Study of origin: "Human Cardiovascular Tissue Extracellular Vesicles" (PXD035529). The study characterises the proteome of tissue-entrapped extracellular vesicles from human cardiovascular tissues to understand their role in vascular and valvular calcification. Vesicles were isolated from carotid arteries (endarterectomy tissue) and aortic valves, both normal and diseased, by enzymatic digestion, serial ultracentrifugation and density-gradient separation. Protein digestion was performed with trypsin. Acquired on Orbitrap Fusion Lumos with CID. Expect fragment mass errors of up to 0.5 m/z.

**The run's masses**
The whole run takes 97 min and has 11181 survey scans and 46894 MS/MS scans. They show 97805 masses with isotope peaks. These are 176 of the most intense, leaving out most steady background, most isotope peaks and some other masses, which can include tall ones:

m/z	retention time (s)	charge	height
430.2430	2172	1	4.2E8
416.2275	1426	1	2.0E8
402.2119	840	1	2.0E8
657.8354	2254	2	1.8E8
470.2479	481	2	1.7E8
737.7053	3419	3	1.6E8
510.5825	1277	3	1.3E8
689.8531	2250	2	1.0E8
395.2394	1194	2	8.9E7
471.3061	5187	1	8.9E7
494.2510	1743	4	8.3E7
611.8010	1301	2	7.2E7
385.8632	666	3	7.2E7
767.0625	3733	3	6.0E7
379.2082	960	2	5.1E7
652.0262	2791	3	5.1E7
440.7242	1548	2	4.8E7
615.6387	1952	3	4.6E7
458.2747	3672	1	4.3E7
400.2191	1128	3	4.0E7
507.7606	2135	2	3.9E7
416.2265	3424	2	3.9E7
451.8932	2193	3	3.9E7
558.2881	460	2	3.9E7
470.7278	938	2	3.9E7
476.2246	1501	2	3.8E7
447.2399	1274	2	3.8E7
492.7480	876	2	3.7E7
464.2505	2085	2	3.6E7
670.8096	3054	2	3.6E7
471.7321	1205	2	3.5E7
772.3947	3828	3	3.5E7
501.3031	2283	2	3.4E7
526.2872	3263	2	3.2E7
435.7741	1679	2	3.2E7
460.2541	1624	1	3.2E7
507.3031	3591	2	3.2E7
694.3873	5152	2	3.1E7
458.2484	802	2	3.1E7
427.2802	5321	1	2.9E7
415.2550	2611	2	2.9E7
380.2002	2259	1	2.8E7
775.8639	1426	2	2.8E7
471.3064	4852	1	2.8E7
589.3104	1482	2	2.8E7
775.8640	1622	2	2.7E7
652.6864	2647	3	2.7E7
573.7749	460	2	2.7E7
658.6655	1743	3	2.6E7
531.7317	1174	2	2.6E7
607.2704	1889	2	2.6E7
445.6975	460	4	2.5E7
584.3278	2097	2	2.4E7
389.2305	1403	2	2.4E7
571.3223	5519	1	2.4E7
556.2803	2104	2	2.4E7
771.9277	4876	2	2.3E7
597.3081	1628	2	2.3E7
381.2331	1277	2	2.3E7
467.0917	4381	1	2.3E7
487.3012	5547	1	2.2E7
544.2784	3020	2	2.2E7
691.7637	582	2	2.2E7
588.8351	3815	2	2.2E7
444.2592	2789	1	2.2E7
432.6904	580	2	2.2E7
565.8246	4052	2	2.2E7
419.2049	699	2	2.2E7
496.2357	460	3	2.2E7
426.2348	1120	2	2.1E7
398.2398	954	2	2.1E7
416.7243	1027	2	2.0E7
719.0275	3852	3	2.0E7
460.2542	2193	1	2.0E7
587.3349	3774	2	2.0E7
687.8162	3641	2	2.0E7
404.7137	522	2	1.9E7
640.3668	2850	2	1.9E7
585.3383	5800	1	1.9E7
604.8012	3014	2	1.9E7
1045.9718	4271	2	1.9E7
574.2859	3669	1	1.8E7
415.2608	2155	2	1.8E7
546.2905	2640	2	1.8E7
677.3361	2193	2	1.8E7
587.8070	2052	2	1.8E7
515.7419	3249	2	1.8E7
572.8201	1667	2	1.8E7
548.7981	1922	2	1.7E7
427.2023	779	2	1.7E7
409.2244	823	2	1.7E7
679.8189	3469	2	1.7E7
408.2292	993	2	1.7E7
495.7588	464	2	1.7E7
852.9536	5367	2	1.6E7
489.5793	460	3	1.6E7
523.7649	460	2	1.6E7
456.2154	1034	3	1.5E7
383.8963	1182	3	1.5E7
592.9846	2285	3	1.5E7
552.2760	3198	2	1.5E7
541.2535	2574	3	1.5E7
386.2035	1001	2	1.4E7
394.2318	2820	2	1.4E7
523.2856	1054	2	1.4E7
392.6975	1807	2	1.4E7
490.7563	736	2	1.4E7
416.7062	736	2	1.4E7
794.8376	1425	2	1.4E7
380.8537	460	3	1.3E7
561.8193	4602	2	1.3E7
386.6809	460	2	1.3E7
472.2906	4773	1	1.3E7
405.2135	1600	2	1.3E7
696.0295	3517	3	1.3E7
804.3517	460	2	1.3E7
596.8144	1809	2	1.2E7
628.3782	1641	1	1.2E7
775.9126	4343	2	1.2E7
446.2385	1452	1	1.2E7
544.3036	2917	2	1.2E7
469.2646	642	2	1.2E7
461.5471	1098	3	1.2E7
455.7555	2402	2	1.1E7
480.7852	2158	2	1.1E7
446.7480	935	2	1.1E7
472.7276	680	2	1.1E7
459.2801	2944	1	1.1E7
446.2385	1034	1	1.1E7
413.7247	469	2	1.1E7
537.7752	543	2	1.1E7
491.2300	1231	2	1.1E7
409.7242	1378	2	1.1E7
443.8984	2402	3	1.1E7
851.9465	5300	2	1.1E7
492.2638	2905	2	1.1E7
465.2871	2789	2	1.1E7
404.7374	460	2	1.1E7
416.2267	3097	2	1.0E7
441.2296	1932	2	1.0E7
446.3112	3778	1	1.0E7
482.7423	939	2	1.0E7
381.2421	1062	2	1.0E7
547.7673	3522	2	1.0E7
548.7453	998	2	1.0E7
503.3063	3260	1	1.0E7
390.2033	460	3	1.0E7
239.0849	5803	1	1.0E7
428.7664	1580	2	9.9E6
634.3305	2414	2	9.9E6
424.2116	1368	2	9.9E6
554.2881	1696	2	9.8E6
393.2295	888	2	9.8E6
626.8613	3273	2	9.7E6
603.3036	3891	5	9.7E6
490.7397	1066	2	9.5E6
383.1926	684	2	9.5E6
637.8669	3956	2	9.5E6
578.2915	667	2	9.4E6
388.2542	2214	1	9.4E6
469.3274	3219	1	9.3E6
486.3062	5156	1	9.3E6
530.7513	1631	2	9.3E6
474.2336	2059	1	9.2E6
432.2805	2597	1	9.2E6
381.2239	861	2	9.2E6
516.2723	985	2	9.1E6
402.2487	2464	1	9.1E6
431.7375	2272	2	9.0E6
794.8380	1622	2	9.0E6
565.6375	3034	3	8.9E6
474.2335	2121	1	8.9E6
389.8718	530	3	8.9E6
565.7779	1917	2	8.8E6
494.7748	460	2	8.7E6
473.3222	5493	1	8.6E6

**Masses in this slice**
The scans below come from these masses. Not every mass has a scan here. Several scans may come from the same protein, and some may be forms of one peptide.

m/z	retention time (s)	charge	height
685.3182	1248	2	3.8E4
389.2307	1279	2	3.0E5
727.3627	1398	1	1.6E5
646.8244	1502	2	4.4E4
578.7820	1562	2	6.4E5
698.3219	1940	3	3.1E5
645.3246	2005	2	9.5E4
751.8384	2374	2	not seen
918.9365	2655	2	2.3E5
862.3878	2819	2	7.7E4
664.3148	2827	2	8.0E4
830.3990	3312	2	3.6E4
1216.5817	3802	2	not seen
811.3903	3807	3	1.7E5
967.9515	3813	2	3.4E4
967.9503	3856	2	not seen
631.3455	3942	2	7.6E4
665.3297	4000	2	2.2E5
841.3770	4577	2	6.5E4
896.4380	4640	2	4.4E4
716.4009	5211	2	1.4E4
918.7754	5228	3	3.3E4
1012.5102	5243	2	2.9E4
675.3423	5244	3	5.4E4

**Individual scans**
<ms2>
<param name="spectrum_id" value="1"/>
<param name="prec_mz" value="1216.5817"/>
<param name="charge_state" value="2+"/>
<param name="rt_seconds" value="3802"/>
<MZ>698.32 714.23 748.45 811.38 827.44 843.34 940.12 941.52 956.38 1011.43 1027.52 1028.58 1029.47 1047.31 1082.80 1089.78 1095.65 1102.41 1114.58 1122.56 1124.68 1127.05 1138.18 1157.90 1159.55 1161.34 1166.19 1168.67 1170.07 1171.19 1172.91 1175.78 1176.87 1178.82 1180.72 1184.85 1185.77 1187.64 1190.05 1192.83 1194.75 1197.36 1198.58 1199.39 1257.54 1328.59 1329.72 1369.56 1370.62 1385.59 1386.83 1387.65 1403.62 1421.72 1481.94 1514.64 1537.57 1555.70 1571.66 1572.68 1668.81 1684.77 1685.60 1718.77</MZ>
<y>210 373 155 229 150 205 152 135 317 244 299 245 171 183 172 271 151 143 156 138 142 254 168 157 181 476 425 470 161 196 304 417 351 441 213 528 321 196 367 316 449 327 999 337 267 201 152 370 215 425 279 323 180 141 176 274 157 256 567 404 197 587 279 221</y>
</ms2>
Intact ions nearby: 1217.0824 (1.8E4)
Ions assigned: 714.23 is y_6 | 827.44 is y_7 +I | 956.38 is y_8 +E | 1027.52 is y_9 +A | 1257.54 is y_11 +TE | 1328.59 is y_12 +A | 1385.59 is y_13 +G | 1514.64 is y_14 +E | 1571.66 is y_15 +G | 1684.77 is y_16 +L | 748.45 is b_7 | 1718.77 is b_17 | 1387.65 is b_14-H2O | 843.34 is y_16 2+ or b_8-H2O | 1028.58 is y_9 isotope | 1329.72 is y_12 isotope | 1572.68 is y_15 isotope | 1685.60 is y_16 isotope
Proposed peptides:
- M[+15.9949]TVSTLVLGEGATEAEISM[+31.9898]TSTR, speculative, 35%
- something else, fair, 65%

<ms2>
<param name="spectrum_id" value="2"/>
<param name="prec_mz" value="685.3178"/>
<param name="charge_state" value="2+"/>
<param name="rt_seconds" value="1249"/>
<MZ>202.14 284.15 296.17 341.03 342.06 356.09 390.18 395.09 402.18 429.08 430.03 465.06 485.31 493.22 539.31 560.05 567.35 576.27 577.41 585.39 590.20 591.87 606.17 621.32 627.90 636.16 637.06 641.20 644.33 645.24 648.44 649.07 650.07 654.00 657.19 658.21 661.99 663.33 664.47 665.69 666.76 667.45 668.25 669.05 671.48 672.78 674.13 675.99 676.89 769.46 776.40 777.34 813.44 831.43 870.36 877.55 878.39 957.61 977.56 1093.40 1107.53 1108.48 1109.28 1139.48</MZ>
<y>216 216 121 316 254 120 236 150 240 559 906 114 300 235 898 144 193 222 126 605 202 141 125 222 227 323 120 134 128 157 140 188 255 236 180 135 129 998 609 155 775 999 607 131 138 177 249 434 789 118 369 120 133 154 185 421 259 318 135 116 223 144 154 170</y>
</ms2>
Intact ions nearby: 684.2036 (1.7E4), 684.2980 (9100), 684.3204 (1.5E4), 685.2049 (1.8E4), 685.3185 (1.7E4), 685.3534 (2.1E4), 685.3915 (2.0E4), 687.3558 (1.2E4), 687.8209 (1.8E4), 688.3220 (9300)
Ions assigned: 390.18 is y_3 +SQR | 663.33 is y_6 +SDA | 776.40 is y_7 +I | 877.55 is y_8 +T | 1139.48 is y_10 +M[+31.9898]V | 493.22 is b_4 | 576.27 is y_5 or b_5-H2O | 675.99 is p-H2O 2+ | 777.34 is y_7 isotope | 878.39 is y_8 isotope
Proposed peptides:
- TEM[+31.9898]VTISDASQR, fair, 75%
- something else, speculative, 25%

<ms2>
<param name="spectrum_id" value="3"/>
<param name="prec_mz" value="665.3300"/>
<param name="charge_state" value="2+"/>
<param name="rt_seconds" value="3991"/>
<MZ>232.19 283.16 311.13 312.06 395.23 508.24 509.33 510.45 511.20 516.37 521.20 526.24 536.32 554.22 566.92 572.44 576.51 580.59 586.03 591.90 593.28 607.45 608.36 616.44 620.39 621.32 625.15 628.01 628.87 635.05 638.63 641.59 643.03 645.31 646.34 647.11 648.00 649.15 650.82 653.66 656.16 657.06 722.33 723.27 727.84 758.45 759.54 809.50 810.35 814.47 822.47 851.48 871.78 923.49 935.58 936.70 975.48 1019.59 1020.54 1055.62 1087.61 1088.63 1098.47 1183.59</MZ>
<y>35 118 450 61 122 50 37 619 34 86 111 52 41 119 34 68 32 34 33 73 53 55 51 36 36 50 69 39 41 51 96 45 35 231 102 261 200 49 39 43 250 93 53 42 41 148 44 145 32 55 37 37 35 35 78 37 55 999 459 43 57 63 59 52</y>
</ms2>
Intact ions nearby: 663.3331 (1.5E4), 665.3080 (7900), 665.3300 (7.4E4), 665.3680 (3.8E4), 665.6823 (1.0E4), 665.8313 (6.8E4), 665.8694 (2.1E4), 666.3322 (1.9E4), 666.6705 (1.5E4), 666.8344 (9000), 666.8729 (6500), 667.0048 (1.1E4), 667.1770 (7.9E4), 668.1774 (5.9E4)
Ions assigned: 232.19 is y_2 +GR | 395.23 is y_3 +Y | 508.24 is y_4 +L | 607.45 is y_5 +V | 722.33 is y_6 +D | 809.50 is y_7 +S | 1019.59 is y_9 +PL | 510.45 is y_9 2+ | 591.90 is y_10 2+ +M[+31.9898] | 311.13 is b_2 +FM[+31.9898] | 521.20 is b_4 +PL | 822.47 is b_7 +SDV | 935.58 is b_8 +L | 1098.47 is b_9 +Y | 283.16 is a_2 | 656.16 is p-H2O 2+ | 810.35 is y_7 isotope | 936.70 is b_8 isotope | 1020.54 is y_9 isotope
Proposed peptides:
- FM[+31.9898]PLSDVLYGR, good, 90%

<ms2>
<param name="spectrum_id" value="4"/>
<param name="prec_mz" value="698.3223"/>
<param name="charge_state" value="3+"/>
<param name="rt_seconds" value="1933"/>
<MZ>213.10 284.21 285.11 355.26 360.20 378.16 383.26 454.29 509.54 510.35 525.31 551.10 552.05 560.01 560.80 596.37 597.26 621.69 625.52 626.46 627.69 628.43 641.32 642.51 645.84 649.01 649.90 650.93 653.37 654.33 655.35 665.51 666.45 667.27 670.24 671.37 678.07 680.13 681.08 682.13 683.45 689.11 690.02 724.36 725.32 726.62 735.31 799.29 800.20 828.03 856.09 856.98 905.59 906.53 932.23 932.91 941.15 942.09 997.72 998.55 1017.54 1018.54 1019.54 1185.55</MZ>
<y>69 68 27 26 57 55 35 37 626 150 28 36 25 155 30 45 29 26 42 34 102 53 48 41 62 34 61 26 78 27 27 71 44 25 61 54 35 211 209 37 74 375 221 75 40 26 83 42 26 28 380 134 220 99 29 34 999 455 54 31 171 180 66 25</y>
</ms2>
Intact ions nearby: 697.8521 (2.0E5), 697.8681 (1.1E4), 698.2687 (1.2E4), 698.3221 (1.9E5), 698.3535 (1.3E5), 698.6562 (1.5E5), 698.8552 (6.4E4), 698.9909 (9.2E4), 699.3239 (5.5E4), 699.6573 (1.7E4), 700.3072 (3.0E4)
Ions assigned: 683.45 is y_5 | 670.24 is y_10 2+ | 856.09 is y_13 2+ +NQE | 905.59 is y_14 2+ +V | 941.15 is y_15 2+ +A | 627.69 is y_15 3+ | 213.10 is b_2 +VL | 284.21 is b_3 +A | 383.26 is b_4 +V | 625.52 is b_6 +NQ | 828.03 is b_14 2+
Proposed peptides:
- VLAVNQENEHLM[+31.9898]EDYEK, fair, 75%
- something else, speculative, 25%

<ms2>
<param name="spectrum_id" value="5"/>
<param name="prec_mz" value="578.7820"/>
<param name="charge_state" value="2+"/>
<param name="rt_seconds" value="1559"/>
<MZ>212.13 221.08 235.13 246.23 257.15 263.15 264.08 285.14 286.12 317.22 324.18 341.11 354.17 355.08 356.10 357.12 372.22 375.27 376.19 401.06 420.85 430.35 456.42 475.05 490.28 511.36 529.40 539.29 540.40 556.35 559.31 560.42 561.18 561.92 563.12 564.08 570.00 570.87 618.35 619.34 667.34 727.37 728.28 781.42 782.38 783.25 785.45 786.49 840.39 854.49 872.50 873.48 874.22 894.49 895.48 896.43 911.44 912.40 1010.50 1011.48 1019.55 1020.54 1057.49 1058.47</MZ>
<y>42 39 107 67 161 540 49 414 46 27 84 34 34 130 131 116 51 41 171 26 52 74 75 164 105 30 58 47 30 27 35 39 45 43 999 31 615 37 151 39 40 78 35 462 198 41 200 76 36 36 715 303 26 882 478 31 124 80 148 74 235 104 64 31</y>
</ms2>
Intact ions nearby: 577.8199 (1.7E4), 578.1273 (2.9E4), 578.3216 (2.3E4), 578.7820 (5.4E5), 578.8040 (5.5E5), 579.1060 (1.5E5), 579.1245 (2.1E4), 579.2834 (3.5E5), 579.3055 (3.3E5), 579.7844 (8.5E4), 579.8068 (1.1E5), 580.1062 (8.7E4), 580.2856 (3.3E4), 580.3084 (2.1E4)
Ions assigned: 246.23 is y_2 +VK | 375.27 is y_3 +E | 490.28 is y_4 +D | 618.35 is y_5 +Q | 781.42 is y_6 +Y | 894.49 is y_7 +I | 1057.49 is y_8 +M[+31.9898] | 529.40 is y_8 2+ | 263.15 is b_2 +VM[+31.9898] | 376.19 is b_3 +I | 539.29 is b_4 +Y | 667.34 is b_5 +Q | 782.38 is b_6 +D | 911.44 is b_7 +E | 1010.50 is b_8 +V | 235.13 is a_2 | 570.00 is p-H2O 2+ | 619.34 is y_5 isotope | 783.25 is b_6 isotope | 895.48 is y_7 isotope | 912.40 is b_7 isotope | 1011.48 is b_8 isotope | 1058.47 is y_8 isotope
Proposed peptides:
- VM[+31.9898]IYQDEVK, good, 90%

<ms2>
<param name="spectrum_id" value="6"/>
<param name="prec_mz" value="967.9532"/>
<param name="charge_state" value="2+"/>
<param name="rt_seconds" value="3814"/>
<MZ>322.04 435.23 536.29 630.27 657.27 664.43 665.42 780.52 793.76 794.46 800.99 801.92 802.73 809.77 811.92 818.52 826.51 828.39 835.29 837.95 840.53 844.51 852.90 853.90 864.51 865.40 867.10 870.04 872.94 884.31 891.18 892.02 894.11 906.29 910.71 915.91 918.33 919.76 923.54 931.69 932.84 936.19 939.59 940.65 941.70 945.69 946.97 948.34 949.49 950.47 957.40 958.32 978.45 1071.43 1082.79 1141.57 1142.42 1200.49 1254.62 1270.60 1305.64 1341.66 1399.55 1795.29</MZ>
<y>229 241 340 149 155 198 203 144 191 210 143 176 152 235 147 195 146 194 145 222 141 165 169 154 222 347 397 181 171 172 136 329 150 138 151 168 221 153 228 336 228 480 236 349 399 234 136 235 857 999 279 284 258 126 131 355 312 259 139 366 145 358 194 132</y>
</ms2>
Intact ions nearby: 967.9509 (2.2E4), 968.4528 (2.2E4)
Ions assigned: 322.04 is y_2 +FR | 435.23 is y_3 +L | 536.29 is y_4 +T | 664.43 is y_5 +Q | 864.51 is y_7 +EA | 978.45 is y_8 +N | 1141.57 is y_9 +Y | 1270.60 is y_10 +E | 1341.66 is y_11 +A | 780.52 is y_13 2+ +AM[+15.9949] | 665.42 is b_6 | 794.46 is b_7 +E | 957.40 is b_8 +Y | 1071.43 is b_9 +N | 1200.49 is b_10 +E | 1399.55 is b_12 +AQ | 1142.42 is y_9 isotope
Proposed peptides:
- FVEAM[+15.9949]AEYNEAQTLFR, firm, 99%

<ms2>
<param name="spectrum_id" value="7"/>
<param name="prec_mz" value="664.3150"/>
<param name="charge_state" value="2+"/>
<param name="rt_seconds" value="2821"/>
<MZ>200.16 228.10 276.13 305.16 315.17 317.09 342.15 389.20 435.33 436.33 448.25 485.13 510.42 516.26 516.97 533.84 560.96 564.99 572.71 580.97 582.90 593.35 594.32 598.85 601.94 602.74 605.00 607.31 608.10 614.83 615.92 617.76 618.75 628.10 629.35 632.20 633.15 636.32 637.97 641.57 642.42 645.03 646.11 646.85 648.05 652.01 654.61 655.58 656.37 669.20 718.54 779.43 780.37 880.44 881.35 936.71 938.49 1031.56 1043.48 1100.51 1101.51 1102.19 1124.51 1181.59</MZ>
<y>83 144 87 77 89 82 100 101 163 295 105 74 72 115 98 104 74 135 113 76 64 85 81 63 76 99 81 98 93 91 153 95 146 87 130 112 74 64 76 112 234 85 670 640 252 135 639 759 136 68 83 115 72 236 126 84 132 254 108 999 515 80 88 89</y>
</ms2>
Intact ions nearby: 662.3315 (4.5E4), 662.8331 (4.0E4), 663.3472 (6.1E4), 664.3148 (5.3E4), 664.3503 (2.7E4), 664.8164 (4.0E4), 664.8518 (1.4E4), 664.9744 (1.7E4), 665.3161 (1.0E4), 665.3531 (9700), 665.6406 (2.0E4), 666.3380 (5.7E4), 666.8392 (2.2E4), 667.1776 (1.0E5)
Ions assigned: 317.09 is y_3 +LGK | 593.35 is y_5 +FE | 779.43 is y_7 +DA | 880.44 is y_8 +T | 1043.48 is y_9 +M[+31.9898] | 1100.51 is y_10 +G | 607.31 is y_11 2+ +L | 228.10 is b_2 +NL | 448.25 is b_4 +GM[+31.9898] | 1124.51 is b_10 | 1181.59 is b_11 +G | 646.11 is b_6-H2O | 200.16 is a_2 | 636.32 is a_6 | 655.58 is p-H2O 2+ | 780.37 is y_7 isotope | 881.35 is y_8 isotope | 1101.51 is y_10 isotope
Proposed peptides:
- NLGM[+31.9898]TDAFELGK, good, 90%

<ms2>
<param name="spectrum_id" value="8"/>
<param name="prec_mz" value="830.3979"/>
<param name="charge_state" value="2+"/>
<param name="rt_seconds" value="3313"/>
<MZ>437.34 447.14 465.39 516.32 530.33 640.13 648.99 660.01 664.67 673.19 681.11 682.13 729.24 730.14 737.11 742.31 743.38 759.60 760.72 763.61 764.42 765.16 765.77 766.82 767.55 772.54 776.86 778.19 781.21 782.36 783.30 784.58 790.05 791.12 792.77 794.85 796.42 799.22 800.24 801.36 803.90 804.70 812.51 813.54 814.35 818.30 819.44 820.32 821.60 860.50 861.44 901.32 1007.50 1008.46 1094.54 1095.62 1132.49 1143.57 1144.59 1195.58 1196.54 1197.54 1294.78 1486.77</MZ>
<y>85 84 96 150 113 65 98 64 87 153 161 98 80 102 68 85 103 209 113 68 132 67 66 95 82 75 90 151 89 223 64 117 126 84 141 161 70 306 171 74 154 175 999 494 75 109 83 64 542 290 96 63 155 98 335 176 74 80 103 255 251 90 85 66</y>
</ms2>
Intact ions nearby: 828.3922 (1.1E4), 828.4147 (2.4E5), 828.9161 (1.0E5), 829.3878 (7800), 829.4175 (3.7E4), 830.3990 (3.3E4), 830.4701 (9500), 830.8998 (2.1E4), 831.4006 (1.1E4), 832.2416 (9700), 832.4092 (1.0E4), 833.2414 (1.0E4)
Ions assigned: 516.32 is y_4 | 860.50 is y_7 +TNE | 1007.50 is y_8 +F | 1094.54 is y_9 +S | 1195.58 is y_10 +T | 1294.78 is y_11 +V | 901.32 is b_8 | 1144.59 is b_10 +NE | 447.14 is b_4-H2O | 782.36 is b_7-H2O | 821.60 is p-H2O 2+ | 783.30 is b_7-H2O isotope | 861.44 is y_7 isotope | 1008.46 is y_8 isotope | 1095.62 is y_9 isotope
Proposed peptides:
- TTM[+31.9898]VTSFTNEDLLR, good, 90%

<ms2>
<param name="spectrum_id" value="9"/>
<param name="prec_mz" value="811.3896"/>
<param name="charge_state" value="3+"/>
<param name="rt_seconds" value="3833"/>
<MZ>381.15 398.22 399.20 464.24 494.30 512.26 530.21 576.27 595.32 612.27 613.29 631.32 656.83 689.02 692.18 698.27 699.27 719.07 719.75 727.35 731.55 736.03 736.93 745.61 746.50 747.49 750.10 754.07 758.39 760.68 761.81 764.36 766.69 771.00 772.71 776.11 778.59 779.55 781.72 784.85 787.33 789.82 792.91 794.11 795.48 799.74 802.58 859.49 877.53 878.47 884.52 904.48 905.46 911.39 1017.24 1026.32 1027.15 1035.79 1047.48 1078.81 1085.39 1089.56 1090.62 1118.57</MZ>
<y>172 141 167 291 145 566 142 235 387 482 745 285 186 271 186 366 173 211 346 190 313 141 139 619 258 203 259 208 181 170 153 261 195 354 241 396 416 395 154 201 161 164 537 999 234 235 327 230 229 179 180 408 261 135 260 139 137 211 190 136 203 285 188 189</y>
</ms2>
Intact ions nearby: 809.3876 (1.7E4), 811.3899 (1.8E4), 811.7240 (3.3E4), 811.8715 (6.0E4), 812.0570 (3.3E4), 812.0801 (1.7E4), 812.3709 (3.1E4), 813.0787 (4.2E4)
Ions assigned: 464.24 is y_4 | 698.27 is y_6 +SM[+15.9949] | 656.83 is y_12 2+ | 750.10 is y_14 2+ +EG | 778.59 is y_15 2+ +G | 884.52 is y_17 2+ +VL | 764.36 is b_7 | 877.53 is b_8 +L | 911.39 is b_18 2+ | 1035.79 is b_20 2+ +M[+15.9949]T | 802.58 is b_16-H2O 2+ | 699.27 is y_6 isotope
Proposed peptides:
- M[+31.9898]TVSTLVLGEGATEAEISM[+15.9949]TSTR, speculative, 30%
- something else, fair, 70%

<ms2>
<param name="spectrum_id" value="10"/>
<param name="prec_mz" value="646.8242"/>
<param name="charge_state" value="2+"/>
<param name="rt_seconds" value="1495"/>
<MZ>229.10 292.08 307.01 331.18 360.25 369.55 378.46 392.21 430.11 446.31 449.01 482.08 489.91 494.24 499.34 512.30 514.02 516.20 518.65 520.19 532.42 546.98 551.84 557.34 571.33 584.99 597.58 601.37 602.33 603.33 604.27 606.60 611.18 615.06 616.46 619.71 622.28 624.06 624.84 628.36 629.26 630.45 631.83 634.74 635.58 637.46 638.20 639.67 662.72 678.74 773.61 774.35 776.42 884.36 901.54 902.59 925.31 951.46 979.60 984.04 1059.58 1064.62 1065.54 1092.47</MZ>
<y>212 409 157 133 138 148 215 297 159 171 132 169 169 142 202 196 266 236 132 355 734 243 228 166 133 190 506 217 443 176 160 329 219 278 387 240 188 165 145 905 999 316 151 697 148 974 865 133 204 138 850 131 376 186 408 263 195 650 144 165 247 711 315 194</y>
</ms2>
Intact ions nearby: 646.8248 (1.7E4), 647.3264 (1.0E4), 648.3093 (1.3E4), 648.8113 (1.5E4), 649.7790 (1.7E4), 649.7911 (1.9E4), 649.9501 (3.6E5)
Ions assigned: 446.31 is y_4 | 773.61 is y_7 +PTE | 901.54 is y_8 +Q | 1064.62 is y_9 +M[+31.9898] | 597.58 is y_10 2+ +E | 229.10 is b_2 +VE | 392.21 is b_3 +M[+31.9898] | 520.19 is b_4 +Q | 1059.58 is b_9 | 638.20 is p-H2O 2+ | 902.59 is y_8 isotope | 1065.54 is y_9 isotope
Proposed peptides:
- VEM[+31.9898]QPTELVSK, good, 90%

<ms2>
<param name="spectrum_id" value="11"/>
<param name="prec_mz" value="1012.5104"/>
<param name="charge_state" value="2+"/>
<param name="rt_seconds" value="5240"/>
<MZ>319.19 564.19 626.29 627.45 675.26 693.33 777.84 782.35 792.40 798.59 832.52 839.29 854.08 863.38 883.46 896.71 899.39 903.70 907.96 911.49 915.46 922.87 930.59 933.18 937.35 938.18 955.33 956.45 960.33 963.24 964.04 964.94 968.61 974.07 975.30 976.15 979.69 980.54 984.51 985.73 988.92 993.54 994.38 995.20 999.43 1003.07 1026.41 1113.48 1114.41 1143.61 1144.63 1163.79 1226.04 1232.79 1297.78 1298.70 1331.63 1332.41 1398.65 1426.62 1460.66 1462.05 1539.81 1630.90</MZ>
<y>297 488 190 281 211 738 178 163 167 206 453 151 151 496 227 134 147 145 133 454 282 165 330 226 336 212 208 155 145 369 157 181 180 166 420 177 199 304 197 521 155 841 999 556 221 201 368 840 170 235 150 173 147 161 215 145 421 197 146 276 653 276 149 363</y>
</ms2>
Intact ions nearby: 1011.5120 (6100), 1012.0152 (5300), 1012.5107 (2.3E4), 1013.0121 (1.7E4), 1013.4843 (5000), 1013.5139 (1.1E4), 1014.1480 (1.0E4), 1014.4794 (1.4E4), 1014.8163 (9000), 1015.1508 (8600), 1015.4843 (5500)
Ions assigned: 319.19 is y_3 +TAK | 564.19 is y_6 +STG | 693.33 is y_7 +E | 792.40 is y_8 +V | 863.38 is y_9 +A | 1026.41 is y_10 +M[+31.9898] | 1113.48 is y_11 +S | 1426.62 is y_14 +EAL | 1539.81 is y_15 +L | 911.49 is b_8 | 1331.63 is b_12 | 1460.66 is b_13 +E | 675.26 is y_7-H2O | 980.54 is b_9-H2O | 1143.61 is b_10-H2O | 883.46 is a_8 | 1114.41 is y_11 isotope | 1144.63 is b_10-H2O isotope
Proposed peptides:
- ELLELEALSM[+31.9898]AVESTGTAK, good, 90%

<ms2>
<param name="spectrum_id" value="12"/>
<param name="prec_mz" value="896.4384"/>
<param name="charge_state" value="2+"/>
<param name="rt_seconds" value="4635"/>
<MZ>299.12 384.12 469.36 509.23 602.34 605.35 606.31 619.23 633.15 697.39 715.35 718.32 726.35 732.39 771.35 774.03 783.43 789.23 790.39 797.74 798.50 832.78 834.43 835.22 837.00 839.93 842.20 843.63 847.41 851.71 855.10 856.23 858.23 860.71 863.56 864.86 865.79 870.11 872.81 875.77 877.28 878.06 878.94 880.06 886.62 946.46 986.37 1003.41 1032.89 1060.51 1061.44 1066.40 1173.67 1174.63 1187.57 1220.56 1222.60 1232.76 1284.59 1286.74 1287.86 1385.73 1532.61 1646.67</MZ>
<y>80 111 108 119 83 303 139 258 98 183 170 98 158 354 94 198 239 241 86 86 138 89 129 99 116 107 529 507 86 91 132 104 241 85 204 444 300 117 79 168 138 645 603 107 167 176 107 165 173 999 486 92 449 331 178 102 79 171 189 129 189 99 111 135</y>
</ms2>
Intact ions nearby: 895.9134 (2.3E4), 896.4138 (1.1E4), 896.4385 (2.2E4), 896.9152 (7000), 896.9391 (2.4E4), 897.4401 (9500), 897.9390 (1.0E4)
Ions assigned: 946.46 is y_8 | 1003.41 is y_9 +G | 1060.51 is y_10 +G | 1173.67 is y_11 +I | 1286.74 is y_12 +I | 619.23 is b_5 | 732.39 is b_6 +I | 1284.59 is b_12 | 1385.73 is b_13 +T | 1532.61 is b_14 +F | 602.34 is b_5-NH3 | 715.35 is b_6-NH3 | 771.35 is b_7-H2O | 1061.44 is y_10 isotope | 1174.63 is y_11 isotope
Proposed peptides:
- VNEM[+31.9898]IIGGGM[+15.9949]AYTFLK, fair, 70%
- something else, speculative, 30%

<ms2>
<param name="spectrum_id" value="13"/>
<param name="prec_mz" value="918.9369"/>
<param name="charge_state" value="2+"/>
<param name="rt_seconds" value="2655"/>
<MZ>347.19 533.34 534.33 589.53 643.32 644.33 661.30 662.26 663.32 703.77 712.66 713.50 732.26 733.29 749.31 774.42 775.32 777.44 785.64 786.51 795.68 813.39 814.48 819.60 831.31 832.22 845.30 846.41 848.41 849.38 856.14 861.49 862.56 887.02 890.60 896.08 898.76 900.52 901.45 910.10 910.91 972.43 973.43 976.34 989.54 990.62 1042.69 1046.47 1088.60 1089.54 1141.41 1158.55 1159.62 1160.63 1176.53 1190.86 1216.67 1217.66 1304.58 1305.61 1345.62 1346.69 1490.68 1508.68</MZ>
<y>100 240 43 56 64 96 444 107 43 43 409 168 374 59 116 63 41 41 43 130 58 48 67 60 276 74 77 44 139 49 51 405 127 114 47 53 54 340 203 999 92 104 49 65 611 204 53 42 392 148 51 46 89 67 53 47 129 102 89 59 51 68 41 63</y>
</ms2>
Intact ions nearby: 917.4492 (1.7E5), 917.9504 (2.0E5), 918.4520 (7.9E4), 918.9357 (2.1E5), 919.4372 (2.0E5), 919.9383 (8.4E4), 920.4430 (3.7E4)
Ions assigned: 347.19 is y_3 +LSK | 533.34 is y_5 +GE | 661.30 is y_6 +Q | 774.42 is y_7 +I | 861.49 is y_8 +S | 989.54 is y_9 +Q | 1088.60 is y_10 +V | 1159.62 is y_11 +A | 1216.67 is y_12 +G | 1345.62 is y_13 +E | 1508.68 is y_14 +M[+31.9898] | 819.60 is y_15 2+ +E | 749.31 is b_7 | 848.41 is b_8 +V | 976.34 is b_9 +Q | 1176.53 is b_11 +SI | 1304.58 is b_12 +Q | 1490.68 is b_14 +GE | 643.32 is y_6-H2O | 644.33 is y_6-NH3 | 972.43 is y_9-NH3 | 732.26 is b_7-NH3 | 831.31 is b_8-NH3 | 1046.47 is b_10-NH3 | 1158.55 is b_11-H2O | 910.10 is p-H2O 2+ | 534.33 is y_5 isotope | 662.26 is y_6 isotope | 733.29 is b_7-NH3 isotope | 832.22 is b_8-NH3 isotope | 849.38 is b_8 isotope | 862.56 is y_8 isotope | 973.43 is y_9-NH3 isotope | 990.62 is y_9 isotope | 1089.54 is y_10 isotope | 1160.63 is y_11 isotope | 1217.66 is y_12 isotope | 1305.61 is b_12 isotope
Proposed peptides:
- QAEM[+31.9898]EGAVQSIQGELSK, good, 90%

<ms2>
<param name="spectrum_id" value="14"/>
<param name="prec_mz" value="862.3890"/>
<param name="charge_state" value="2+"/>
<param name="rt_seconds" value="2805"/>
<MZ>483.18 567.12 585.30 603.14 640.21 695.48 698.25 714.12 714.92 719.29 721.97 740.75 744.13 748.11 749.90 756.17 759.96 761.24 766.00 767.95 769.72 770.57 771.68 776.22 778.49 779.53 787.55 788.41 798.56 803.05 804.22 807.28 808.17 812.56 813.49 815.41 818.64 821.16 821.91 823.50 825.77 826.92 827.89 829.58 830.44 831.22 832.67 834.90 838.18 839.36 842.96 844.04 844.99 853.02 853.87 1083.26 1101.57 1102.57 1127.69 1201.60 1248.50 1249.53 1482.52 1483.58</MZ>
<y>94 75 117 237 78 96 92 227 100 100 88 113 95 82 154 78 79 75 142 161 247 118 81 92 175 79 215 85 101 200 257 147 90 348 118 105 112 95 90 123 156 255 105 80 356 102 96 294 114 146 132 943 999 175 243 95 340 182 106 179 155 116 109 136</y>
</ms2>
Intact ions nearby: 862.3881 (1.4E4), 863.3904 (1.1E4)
Ions assigned: 567.12 is y_5 | 787.55 is y_7 +M[+31.9898]G | 1101.57 is y_11 | 1248.50 is y_12 +F | 1482.52 is y_14 +SF | 788.41 is y_7 isotope | 1102.57 is y_11 isotope | 1249.53 is y_12 isotope
Proposed peptides:
- LQSFFGGTVM[+31.9898]GESGM[+15.9949]K, tentative, 40%
- something else, tentative, 60%

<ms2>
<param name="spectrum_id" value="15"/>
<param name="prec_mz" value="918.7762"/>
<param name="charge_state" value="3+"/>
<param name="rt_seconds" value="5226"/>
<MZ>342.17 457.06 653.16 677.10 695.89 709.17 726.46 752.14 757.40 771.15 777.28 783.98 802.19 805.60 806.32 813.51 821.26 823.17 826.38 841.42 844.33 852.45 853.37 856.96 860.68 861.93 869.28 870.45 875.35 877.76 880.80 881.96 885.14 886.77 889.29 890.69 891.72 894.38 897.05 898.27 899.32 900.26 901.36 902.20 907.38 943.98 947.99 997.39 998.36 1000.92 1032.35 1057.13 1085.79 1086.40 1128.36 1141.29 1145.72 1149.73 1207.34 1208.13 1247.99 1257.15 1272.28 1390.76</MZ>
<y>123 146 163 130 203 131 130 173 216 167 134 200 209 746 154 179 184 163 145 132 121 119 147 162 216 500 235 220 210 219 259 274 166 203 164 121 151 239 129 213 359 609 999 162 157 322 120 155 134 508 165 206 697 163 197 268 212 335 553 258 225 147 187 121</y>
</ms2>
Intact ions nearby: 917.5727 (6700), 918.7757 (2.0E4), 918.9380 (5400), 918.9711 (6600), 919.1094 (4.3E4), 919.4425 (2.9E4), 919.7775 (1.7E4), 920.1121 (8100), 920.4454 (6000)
Ions assigned: 841.42 is y_7 | 898.27 is y_8 +G | 997.39 is y_9 +V | 777.28 is y_13 2+ | 805.60 is y_14 2+ +G | 861.93 is y_15 2+ +I | 943.98 is y_16 2+ +Y | 1057.13 is y_18 2+ +NL | 1085.79 is y_19 2+ +G | 1149.73 is y_20 2+ +Q | 1207.34 is y_21 2+ +D | 342.17 is b_3 +DPE | 457.06 is b_4 +D | 869.28 is b_8 | 1032.35 is b_9 +Y | 1000.92 is b_18 2+ | 1128.36 is b_10-NH3 | 806.32 is b_14-H2O 2+
Proposed peptides:
- DPEDQGNLYIGYTM[+31.9898]QVGSFILHPK, speculative, 35%
- something else, fair, 65%

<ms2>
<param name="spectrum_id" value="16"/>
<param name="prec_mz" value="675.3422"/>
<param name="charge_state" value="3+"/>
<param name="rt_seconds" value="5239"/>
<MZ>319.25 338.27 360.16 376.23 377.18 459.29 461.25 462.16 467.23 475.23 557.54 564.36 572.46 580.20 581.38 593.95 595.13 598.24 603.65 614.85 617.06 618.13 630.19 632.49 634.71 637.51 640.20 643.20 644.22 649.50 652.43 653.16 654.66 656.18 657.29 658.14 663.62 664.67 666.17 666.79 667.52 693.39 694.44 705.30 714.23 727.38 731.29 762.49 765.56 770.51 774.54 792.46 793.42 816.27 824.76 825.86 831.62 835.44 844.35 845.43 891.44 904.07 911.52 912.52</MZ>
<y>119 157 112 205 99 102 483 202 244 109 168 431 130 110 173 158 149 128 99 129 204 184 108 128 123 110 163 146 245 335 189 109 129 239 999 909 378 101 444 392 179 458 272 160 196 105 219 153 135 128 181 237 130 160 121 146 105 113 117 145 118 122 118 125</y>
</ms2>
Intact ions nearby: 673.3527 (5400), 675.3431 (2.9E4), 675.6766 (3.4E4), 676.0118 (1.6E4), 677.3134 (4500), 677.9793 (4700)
The same neutral mass as scan 11, in a different charge state and at about the same time. Recurring here: that scan's b_8, y_3, y_6, y_7 and y_8.
Ions assigned: 319.25 is y_3 +TAK | 376.23 is y_4 +G | 564.36 is y_6 +ST | 693.39 is y_7 +E | 792.46 is y_8 +V | 557.54 is y_11 2+ +SM[+31.9898]A | 649.50 is y_13 2+ +AL | 891.44 is y_17 2+ | 598.24 is b_5 | 727.38 is b_6 +E | 911.52 is b_8 +AL | 617.06 is b_11 2+ +SM[+31.9898]A | 666.17 is b_12 2+ +V | 904.07 is b_17 2+ | 657.29 is b_12-H2O 2+ | 770.51 is y_15 2+ or a_7 | 774.54 is b_14 2+ or y_8-H2O | 694.44 is y_7 isotope | 793.42 is y_8 isotope
Proposed peptides:
- ELLELEALSM[+31.9898]AVESTGTAK, good, 90%

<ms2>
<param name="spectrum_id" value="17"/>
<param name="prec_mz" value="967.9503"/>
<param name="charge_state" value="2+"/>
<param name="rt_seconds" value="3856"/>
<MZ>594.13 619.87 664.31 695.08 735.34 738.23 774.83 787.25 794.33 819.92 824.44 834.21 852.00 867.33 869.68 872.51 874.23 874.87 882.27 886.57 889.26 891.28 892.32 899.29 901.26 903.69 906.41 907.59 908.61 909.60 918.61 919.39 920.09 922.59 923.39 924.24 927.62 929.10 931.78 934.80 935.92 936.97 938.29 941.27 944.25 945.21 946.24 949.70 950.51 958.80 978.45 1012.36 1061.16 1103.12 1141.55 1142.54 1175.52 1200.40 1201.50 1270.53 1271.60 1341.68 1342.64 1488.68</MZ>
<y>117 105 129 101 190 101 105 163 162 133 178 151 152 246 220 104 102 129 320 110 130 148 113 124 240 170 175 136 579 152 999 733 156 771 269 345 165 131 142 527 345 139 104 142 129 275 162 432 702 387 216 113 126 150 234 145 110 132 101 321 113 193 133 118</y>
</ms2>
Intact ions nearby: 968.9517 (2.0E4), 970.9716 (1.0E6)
Same precursor as scan 6. Shared peaks include that scan's b_7, b_10, y_5, y_8, y_9, y_10 and y_11.
Ions assigned: 664.31 is y_5 | 735.34 is y_6 +A | 978.45 is y_8 +NE | 1141.55 is y_9 +Y | 1270.53 is y_10 +E | 1341.68 is y_11 +A | 1488.68 is y_12 +M[+15.9949] | 594.13 is b_5 | 794.33 is b_7 +AE | 1200.40 is b_10 +YNE | 958.80 is p-H2O 2+ | 1142.54 is y_9 isotope | 1201.50 is b_10 isotope | 1271.60 is y_10 isotope | 1342.64 is y_11 isotope
Proposed peptides:
- FVEAM[+15.9949]AEYNEAQTLFR, good, 90%

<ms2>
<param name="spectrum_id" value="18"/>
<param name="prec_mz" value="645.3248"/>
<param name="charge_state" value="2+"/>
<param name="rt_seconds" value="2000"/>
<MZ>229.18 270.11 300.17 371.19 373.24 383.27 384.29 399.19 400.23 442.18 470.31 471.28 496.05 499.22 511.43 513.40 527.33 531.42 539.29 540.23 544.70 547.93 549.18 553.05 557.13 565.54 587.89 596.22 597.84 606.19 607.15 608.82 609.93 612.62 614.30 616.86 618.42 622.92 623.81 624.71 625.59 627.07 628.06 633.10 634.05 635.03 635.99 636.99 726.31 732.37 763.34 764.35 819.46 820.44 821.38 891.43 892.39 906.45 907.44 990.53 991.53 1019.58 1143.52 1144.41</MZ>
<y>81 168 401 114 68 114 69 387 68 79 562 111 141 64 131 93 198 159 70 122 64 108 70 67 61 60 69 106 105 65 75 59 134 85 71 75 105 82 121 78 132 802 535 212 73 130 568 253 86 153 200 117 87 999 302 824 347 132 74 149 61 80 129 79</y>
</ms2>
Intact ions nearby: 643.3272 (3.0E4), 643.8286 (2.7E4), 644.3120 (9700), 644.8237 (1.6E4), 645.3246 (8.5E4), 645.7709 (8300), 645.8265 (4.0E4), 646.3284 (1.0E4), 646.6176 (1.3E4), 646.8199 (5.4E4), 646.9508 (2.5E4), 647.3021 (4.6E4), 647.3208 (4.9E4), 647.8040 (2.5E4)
Ions assigned: 763.34 is y_6 | 820.44 is y_7 +G | 891.43 is y_8 +A | 990.53 is y_9 +V | 496.05 is y_9 2+ | 531.42 is y_10 2+ +A | 587.89 is y_11 2+ +L | 229.18 is b_2 +DL | 300.17 is b_3 +A | 399.19 is b_4 +V | 470.31 is b_5 +A | 527.33 is b_6 +G | 1143.52 is b_11 | 373.24 is y_6-H2O 2+ | 606.19 is b_7-H2O | 371.19 is a_4 | 442.18 is a_5 | 499.22 is a_6 | 635.99 is p-H2O 2+ | 400.23 is b_4 isotope | 471.28 is b_5 isotope | 764.35 is y_6 isotope | 821.38 is y_7 isotope | 892.39 is y_8 isotope | 991.53 is y_9 isotope | 1144.41 is b_11 isotope
Proposed peptides:
- DLAVAGPEM[+31.9898]QVK, good, 85%
- something else, speculative, 15%

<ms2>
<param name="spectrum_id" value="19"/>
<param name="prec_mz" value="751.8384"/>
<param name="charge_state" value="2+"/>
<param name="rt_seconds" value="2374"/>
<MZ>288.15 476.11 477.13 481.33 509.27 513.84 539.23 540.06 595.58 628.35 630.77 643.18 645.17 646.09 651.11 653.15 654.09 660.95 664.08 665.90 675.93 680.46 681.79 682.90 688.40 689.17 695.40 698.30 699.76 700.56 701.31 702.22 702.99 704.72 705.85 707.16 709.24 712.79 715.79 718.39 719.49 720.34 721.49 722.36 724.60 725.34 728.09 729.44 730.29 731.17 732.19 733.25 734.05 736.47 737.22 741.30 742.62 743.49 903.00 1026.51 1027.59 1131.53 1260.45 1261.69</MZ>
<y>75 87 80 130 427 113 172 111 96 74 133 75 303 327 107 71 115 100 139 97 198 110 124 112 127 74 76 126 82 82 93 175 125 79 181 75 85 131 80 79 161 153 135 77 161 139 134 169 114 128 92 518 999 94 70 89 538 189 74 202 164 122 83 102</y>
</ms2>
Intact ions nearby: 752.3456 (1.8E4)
Ions assigned: 288.15 is y_2 +LR | 1131.53 is y_9 | 1260.45 is y_10 +E | 630.77 is y_10 2+ | 695.40 is y_11 2+ +E | 737.22 is b_6 | 1026.51 is y_8-H2O | 742.62 is p-H2O 2+ | 1027.59 is y_8-H2O isotope
Proposed peptides:
- LEESYDM[+31.9898]ESVLR, speculative, 35%
- something else, fair, 65%

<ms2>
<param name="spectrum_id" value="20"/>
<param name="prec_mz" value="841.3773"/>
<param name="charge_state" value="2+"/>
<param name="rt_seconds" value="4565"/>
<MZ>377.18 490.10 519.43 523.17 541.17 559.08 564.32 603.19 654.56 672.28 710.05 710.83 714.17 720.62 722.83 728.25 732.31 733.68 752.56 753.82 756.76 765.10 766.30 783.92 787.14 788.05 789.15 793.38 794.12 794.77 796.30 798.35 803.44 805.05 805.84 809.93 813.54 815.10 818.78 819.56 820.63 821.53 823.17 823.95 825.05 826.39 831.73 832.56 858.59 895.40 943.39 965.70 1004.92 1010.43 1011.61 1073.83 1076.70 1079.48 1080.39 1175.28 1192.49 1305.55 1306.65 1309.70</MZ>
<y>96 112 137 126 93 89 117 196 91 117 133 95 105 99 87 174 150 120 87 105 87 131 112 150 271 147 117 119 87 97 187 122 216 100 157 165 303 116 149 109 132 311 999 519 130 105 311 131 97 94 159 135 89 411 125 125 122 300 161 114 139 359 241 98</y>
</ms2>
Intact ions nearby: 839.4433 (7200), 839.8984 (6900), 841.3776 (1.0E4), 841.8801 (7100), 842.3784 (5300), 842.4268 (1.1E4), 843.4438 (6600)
Ions assigned: 377.18 is y_3 +DQD | 490.10 is y_4 +I | 603.19 is y_5 +L | 732.31 is y_6 +E | 895.40 is y_7 +Y | 1010.43 is y_8 +D | 1309.70 is y_11 +SVI | 559.08 is b_6 | 672.28 is b_7 +I | 1079.48 is b_10 +DYE | 1192.49 is b_11 +L | 1305.55 is b_12 +I | 541.17 is b_6-H2O | 1011.61 is y_8 isotope | 1080.39 is b_10 isotope | 1306.65 is b_12 isotope
Proposed peptides:
- AEDGSVIDYELIDQD, firm, 99%

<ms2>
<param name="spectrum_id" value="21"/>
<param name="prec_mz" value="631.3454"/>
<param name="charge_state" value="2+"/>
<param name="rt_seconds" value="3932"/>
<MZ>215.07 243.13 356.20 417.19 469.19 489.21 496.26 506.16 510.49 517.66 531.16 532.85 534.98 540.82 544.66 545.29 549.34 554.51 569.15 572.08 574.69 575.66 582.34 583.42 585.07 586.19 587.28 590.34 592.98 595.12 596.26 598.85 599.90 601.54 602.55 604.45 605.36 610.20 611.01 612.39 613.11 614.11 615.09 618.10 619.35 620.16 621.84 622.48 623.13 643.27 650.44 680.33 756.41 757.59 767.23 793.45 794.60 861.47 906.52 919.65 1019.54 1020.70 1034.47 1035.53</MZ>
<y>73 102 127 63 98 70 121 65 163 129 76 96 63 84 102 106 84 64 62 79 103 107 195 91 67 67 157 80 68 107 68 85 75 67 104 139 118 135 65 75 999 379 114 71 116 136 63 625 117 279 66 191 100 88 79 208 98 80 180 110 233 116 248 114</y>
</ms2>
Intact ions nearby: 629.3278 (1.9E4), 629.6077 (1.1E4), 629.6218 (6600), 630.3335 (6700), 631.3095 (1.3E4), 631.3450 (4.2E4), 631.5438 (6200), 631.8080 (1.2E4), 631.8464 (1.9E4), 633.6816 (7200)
Ions assigned: 680.33 is y_5 | 793.45 is y_6 +L | 906.52 is y_7 +L | 1019.54 is y_8 +L | 510.49 is y_8 2+ | 243.13 is b_2 +LE | 356.20 is b_3 +L | 469.19 is b_4 +L | 582.34 is b_5 +L | 215.07 is a_2 | 554.51 is a_5 | 622.48 is p-H2O 2+ | 583.42 is b_5 isotope | 794.60 is y_6 isotope | 1020.70 is y_8 isotope
Proposed peptides:
- LELLLM[+31.9898]DNLR, fair, 70%
- something else, speculative, 30%

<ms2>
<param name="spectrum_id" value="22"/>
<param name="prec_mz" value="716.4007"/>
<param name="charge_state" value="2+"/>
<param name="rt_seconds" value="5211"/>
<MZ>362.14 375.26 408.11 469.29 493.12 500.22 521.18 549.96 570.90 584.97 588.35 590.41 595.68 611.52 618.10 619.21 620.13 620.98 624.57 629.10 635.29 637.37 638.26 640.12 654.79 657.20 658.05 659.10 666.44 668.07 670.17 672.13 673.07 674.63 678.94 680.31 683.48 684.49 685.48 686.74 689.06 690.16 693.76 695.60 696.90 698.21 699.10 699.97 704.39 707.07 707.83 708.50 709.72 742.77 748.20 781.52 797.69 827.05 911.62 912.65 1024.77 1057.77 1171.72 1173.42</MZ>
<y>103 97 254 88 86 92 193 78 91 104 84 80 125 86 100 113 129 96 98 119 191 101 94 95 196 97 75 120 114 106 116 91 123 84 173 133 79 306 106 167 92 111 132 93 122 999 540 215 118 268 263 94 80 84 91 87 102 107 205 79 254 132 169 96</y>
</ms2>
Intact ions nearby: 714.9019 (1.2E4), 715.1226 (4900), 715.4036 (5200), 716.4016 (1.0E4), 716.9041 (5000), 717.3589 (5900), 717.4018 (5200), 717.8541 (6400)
Ions assigned: 375.26 is y_3 +DIK | 684.49 is y_6 +PVL | 797.69 is y_7 +I | 911.62 is y_8 +N | 1024.77 is y_9 +I | 1171.72 is y_10 +F | 408.11 is b_3 +M[+15.9949]P[+15.9949]F | 521.18 is b_4 +I | 635.29 is b_5 +N | 1057.77 is b_9 | 685.48 is y_6 isotope | 912.65 is y_8 isotope
Proposed peptides:
- M[+15.9949]P[+15.9949]FINIPVLDIK, good, 90%

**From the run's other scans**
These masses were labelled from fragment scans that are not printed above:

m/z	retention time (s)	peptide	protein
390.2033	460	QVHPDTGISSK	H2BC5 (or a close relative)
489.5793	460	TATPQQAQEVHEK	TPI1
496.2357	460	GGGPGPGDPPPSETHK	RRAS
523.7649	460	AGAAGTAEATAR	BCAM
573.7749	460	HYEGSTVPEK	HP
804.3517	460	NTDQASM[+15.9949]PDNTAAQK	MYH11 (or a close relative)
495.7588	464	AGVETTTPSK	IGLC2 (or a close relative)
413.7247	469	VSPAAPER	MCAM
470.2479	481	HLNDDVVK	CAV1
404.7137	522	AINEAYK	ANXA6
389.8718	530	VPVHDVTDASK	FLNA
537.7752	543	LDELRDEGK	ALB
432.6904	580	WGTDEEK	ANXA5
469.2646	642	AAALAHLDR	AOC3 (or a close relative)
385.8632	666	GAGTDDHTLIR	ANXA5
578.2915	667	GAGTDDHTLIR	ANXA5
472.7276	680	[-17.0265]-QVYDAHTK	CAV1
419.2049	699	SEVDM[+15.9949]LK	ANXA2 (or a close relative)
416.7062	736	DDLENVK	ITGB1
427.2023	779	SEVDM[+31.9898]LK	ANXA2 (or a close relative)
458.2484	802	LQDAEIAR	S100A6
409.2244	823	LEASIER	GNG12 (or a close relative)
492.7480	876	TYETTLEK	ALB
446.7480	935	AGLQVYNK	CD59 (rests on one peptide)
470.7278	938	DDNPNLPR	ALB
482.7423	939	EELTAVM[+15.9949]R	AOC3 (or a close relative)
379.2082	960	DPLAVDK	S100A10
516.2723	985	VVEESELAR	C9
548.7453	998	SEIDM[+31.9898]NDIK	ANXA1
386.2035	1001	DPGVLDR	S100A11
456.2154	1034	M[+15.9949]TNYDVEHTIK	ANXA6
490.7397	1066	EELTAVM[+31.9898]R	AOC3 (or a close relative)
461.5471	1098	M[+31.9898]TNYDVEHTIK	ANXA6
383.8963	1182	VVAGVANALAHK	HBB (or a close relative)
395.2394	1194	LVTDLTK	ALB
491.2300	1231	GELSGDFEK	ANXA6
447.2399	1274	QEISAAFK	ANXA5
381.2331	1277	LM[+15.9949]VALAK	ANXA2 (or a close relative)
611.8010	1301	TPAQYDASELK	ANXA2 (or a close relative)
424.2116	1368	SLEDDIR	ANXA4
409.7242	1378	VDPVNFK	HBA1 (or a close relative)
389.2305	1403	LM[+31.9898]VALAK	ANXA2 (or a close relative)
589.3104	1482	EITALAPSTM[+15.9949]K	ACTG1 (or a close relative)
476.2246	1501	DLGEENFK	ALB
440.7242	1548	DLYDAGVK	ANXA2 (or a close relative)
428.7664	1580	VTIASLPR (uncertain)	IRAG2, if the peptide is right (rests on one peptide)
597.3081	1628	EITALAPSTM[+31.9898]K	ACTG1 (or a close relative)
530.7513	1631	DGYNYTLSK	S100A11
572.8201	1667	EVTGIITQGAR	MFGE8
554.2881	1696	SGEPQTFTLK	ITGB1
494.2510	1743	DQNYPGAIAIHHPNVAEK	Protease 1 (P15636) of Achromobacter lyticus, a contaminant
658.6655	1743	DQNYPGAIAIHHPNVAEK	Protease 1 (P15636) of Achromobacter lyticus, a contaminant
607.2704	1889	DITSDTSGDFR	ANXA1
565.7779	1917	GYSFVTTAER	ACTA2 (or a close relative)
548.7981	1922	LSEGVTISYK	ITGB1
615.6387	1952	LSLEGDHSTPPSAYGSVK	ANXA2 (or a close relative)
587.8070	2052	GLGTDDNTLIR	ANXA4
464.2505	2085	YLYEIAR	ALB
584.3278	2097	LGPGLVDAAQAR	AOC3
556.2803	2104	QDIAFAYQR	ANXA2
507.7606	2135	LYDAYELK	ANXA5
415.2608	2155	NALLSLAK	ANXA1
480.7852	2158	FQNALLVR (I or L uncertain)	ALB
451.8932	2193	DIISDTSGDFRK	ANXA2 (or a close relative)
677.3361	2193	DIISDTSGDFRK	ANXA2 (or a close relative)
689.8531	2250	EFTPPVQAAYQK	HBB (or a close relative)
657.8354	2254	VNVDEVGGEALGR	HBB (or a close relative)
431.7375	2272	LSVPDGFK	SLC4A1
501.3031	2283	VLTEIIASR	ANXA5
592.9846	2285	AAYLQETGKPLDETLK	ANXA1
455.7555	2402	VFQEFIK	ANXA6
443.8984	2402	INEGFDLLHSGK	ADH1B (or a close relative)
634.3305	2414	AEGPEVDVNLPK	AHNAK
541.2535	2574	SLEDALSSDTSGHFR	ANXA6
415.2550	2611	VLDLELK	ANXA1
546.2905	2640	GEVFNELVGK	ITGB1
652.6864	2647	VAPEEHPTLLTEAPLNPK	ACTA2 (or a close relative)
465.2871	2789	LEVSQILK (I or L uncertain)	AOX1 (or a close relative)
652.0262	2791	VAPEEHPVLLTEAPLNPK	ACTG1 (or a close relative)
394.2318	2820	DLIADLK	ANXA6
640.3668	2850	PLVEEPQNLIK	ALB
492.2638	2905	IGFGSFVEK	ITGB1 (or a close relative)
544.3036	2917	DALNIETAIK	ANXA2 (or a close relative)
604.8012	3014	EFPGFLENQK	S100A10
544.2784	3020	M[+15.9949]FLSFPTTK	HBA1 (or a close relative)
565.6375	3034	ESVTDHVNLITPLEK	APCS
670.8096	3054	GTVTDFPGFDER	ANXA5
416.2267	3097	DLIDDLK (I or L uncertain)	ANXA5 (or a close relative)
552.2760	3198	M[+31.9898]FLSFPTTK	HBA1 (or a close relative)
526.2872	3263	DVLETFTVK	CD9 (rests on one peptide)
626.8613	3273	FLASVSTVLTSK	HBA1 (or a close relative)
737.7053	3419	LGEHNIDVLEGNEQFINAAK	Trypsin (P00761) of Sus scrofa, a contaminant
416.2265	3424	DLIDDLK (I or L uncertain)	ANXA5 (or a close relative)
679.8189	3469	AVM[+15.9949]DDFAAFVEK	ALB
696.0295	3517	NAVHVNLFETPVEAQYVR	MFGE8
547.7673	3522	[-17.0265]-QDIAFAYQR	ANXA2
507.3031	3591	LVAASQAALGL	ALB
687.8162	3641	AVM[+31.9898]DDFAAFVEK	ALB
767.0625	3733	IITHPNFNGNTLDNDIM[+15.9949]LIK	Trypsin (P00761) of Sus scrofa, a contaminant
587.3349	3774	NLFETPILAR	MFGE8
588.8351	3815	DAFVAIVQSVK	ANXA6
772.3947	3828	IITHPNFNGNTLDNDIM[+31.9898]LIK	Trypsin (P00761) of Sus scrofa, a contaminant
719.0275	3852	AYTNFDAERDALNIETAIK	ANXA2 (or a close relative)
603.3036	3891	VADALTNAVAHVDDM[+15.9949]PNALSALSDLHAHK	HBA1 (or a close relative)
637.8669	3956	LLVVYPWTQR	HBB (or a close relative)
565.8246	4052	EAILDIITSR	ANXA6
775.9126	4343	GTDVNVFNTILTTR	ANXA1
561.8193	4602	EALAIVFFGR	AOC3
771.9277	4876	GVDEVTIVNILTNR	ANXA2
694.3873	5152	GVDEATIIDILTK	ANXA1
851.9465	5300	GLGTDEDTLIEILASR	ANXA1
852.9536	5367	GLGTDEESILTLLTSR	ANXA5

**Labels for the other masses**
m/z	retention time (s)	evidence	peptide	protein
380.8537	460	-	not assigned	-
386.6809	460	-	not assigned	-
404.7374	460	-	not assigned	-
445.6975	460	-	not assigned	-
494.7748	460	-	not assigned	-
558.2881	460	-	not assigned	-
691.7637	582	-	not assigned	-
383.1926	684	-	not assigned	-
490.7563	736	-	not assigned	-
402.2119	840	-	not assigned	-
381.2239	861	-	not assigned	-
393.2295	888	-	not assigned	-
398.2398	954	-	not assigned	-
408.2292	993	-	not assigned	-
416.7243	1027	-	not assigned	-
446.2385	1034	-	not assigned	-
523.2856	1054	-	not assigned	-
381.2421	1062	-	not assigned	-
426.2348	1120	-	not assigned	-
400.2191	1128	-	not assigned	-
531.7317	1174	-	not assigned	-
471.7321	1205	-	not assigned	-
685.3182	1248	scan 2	TEM[+31.9898]VTISDASQR (uncertain)	EPB41L2, if the peptide is right
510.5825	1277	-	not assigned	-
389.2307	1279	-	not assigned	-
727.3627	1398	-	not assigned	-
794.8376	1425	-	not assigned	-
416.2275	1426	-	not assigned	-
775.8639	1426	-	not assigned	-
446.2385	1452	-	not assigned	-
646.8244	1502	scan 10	VEM[+31.9898]QPTELVSK	EPB41L2
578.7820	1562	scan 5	VM[+31.9898]IYQDEVK	CAVIN1
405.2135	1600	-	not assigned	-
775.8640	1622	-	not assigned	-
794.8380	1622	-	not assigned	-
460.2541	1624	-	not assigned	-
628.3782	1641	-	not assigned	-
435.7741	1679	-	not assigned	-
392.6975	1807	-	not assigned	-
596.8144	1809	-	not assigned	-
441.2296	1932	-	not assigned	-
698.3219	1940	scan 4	VLAVNQENEHLM[+31.9898]EDYEK (uncertain)	ACTN4, if the peptide is right
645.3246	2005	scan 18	DLAVAGPEM[+31.9898]QVK	MVP
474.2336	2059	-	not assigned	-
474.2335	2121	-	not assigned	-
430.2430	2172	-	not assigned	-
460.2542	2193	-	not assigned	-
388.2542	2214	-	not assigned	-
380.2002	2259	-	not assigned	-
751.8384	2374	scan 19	LEESYDM[+31.9898]ESVLR (only a guess)	SERPINB6, if the peptide is right
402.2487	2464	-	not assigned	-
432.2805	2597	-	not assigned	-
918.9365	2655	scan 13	QAEM[+31.9898]EGAVQSIQGELSK	CAVIN1
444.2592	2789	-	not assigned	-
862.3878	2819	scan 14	LQSFFGGTVM[+31.9898]GESGM[+15.9949]K (only a guess)	ITGA3, if the peptide is right
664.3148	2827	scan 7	NLGM[+31.9898]TDAFELGK	SERPINB6
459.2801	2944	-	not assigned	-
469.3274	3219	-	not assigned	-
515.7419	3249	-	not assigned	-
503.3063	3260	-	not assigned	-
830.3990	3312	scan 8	TTM[+31.9898]VTSFTNEDLLR	CSPG4
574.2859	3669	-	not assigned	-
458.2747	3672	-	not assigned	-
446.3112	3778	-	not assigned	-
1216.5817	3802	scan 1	M[+15.9949]TVSTLVLGEGATEAEISM[+31.9898]TSTR (only a guess)	AMBP, if the peptide is right
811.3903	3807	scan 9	M[+31.9898]TVSTLVLGEGATEAEISM[+15.9949]TSTR (only a guess)	AMBP, if the peptide is right
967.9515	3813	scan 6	FVEAM[+15.9949]AEYNEAQTLFR	STX2
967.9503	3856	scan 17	FVEAM[+15.9949]AEYNEAQTLFR	STX2
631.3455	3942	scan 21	LELLLM[+31.9898]DNLR (uncertain)	ITGA3, if the peptide is right
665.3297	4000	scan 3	FM[+31.9898]PLSDVLYGR	BST1
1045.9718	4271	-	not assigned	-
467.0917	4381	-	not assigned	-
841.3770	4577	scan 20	AEDGSVIDYELIDQD	ANXA2 (or a close relative)
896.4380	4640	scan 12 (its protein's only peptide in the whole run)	VNEM[+31.9898]IIGGGM[+15.9949]AYTFLK (uncertain)	PGK2, if the peptide is right (rests on one peptide)
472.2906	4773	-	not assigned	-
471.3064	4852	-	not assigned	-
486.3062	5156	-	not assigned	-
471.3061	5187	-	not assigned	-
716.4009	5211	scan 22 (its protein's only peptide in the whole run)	M[+15.9949]P[+15.9949]FINIPVLDIK	RECK (rests on one peptide)
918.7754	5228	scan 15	DPEDQGNLYIGYTM[+31.9898]QVGSFILHPK (only a guess)	ITGA3, if the peptide is right
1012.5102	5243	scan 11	ELLELEALSM[+31.9898]AVESTGTAK	MVP
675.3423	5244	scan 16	ELLELEALSM[+31.9898]AVESTGTAK	MVP
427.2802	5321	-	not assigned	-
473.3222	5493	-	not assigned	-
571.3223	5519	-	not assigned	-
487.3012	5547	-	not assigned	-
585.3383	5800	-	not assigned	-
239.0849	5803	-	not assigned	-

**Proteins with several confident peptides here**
- Scans 5 and 13: 2 peptides of Caveolae-associated protein 1 (CAVIN1, Q6NZI2). These scans cover residues 79-95 and 153-161 of its 390 residues.
- Scans 11, 16 and 18: 2 peptides of Major vault protein (MVP, Q14764). These scans cover residues 705-723 and 809-820 of its 893 residues.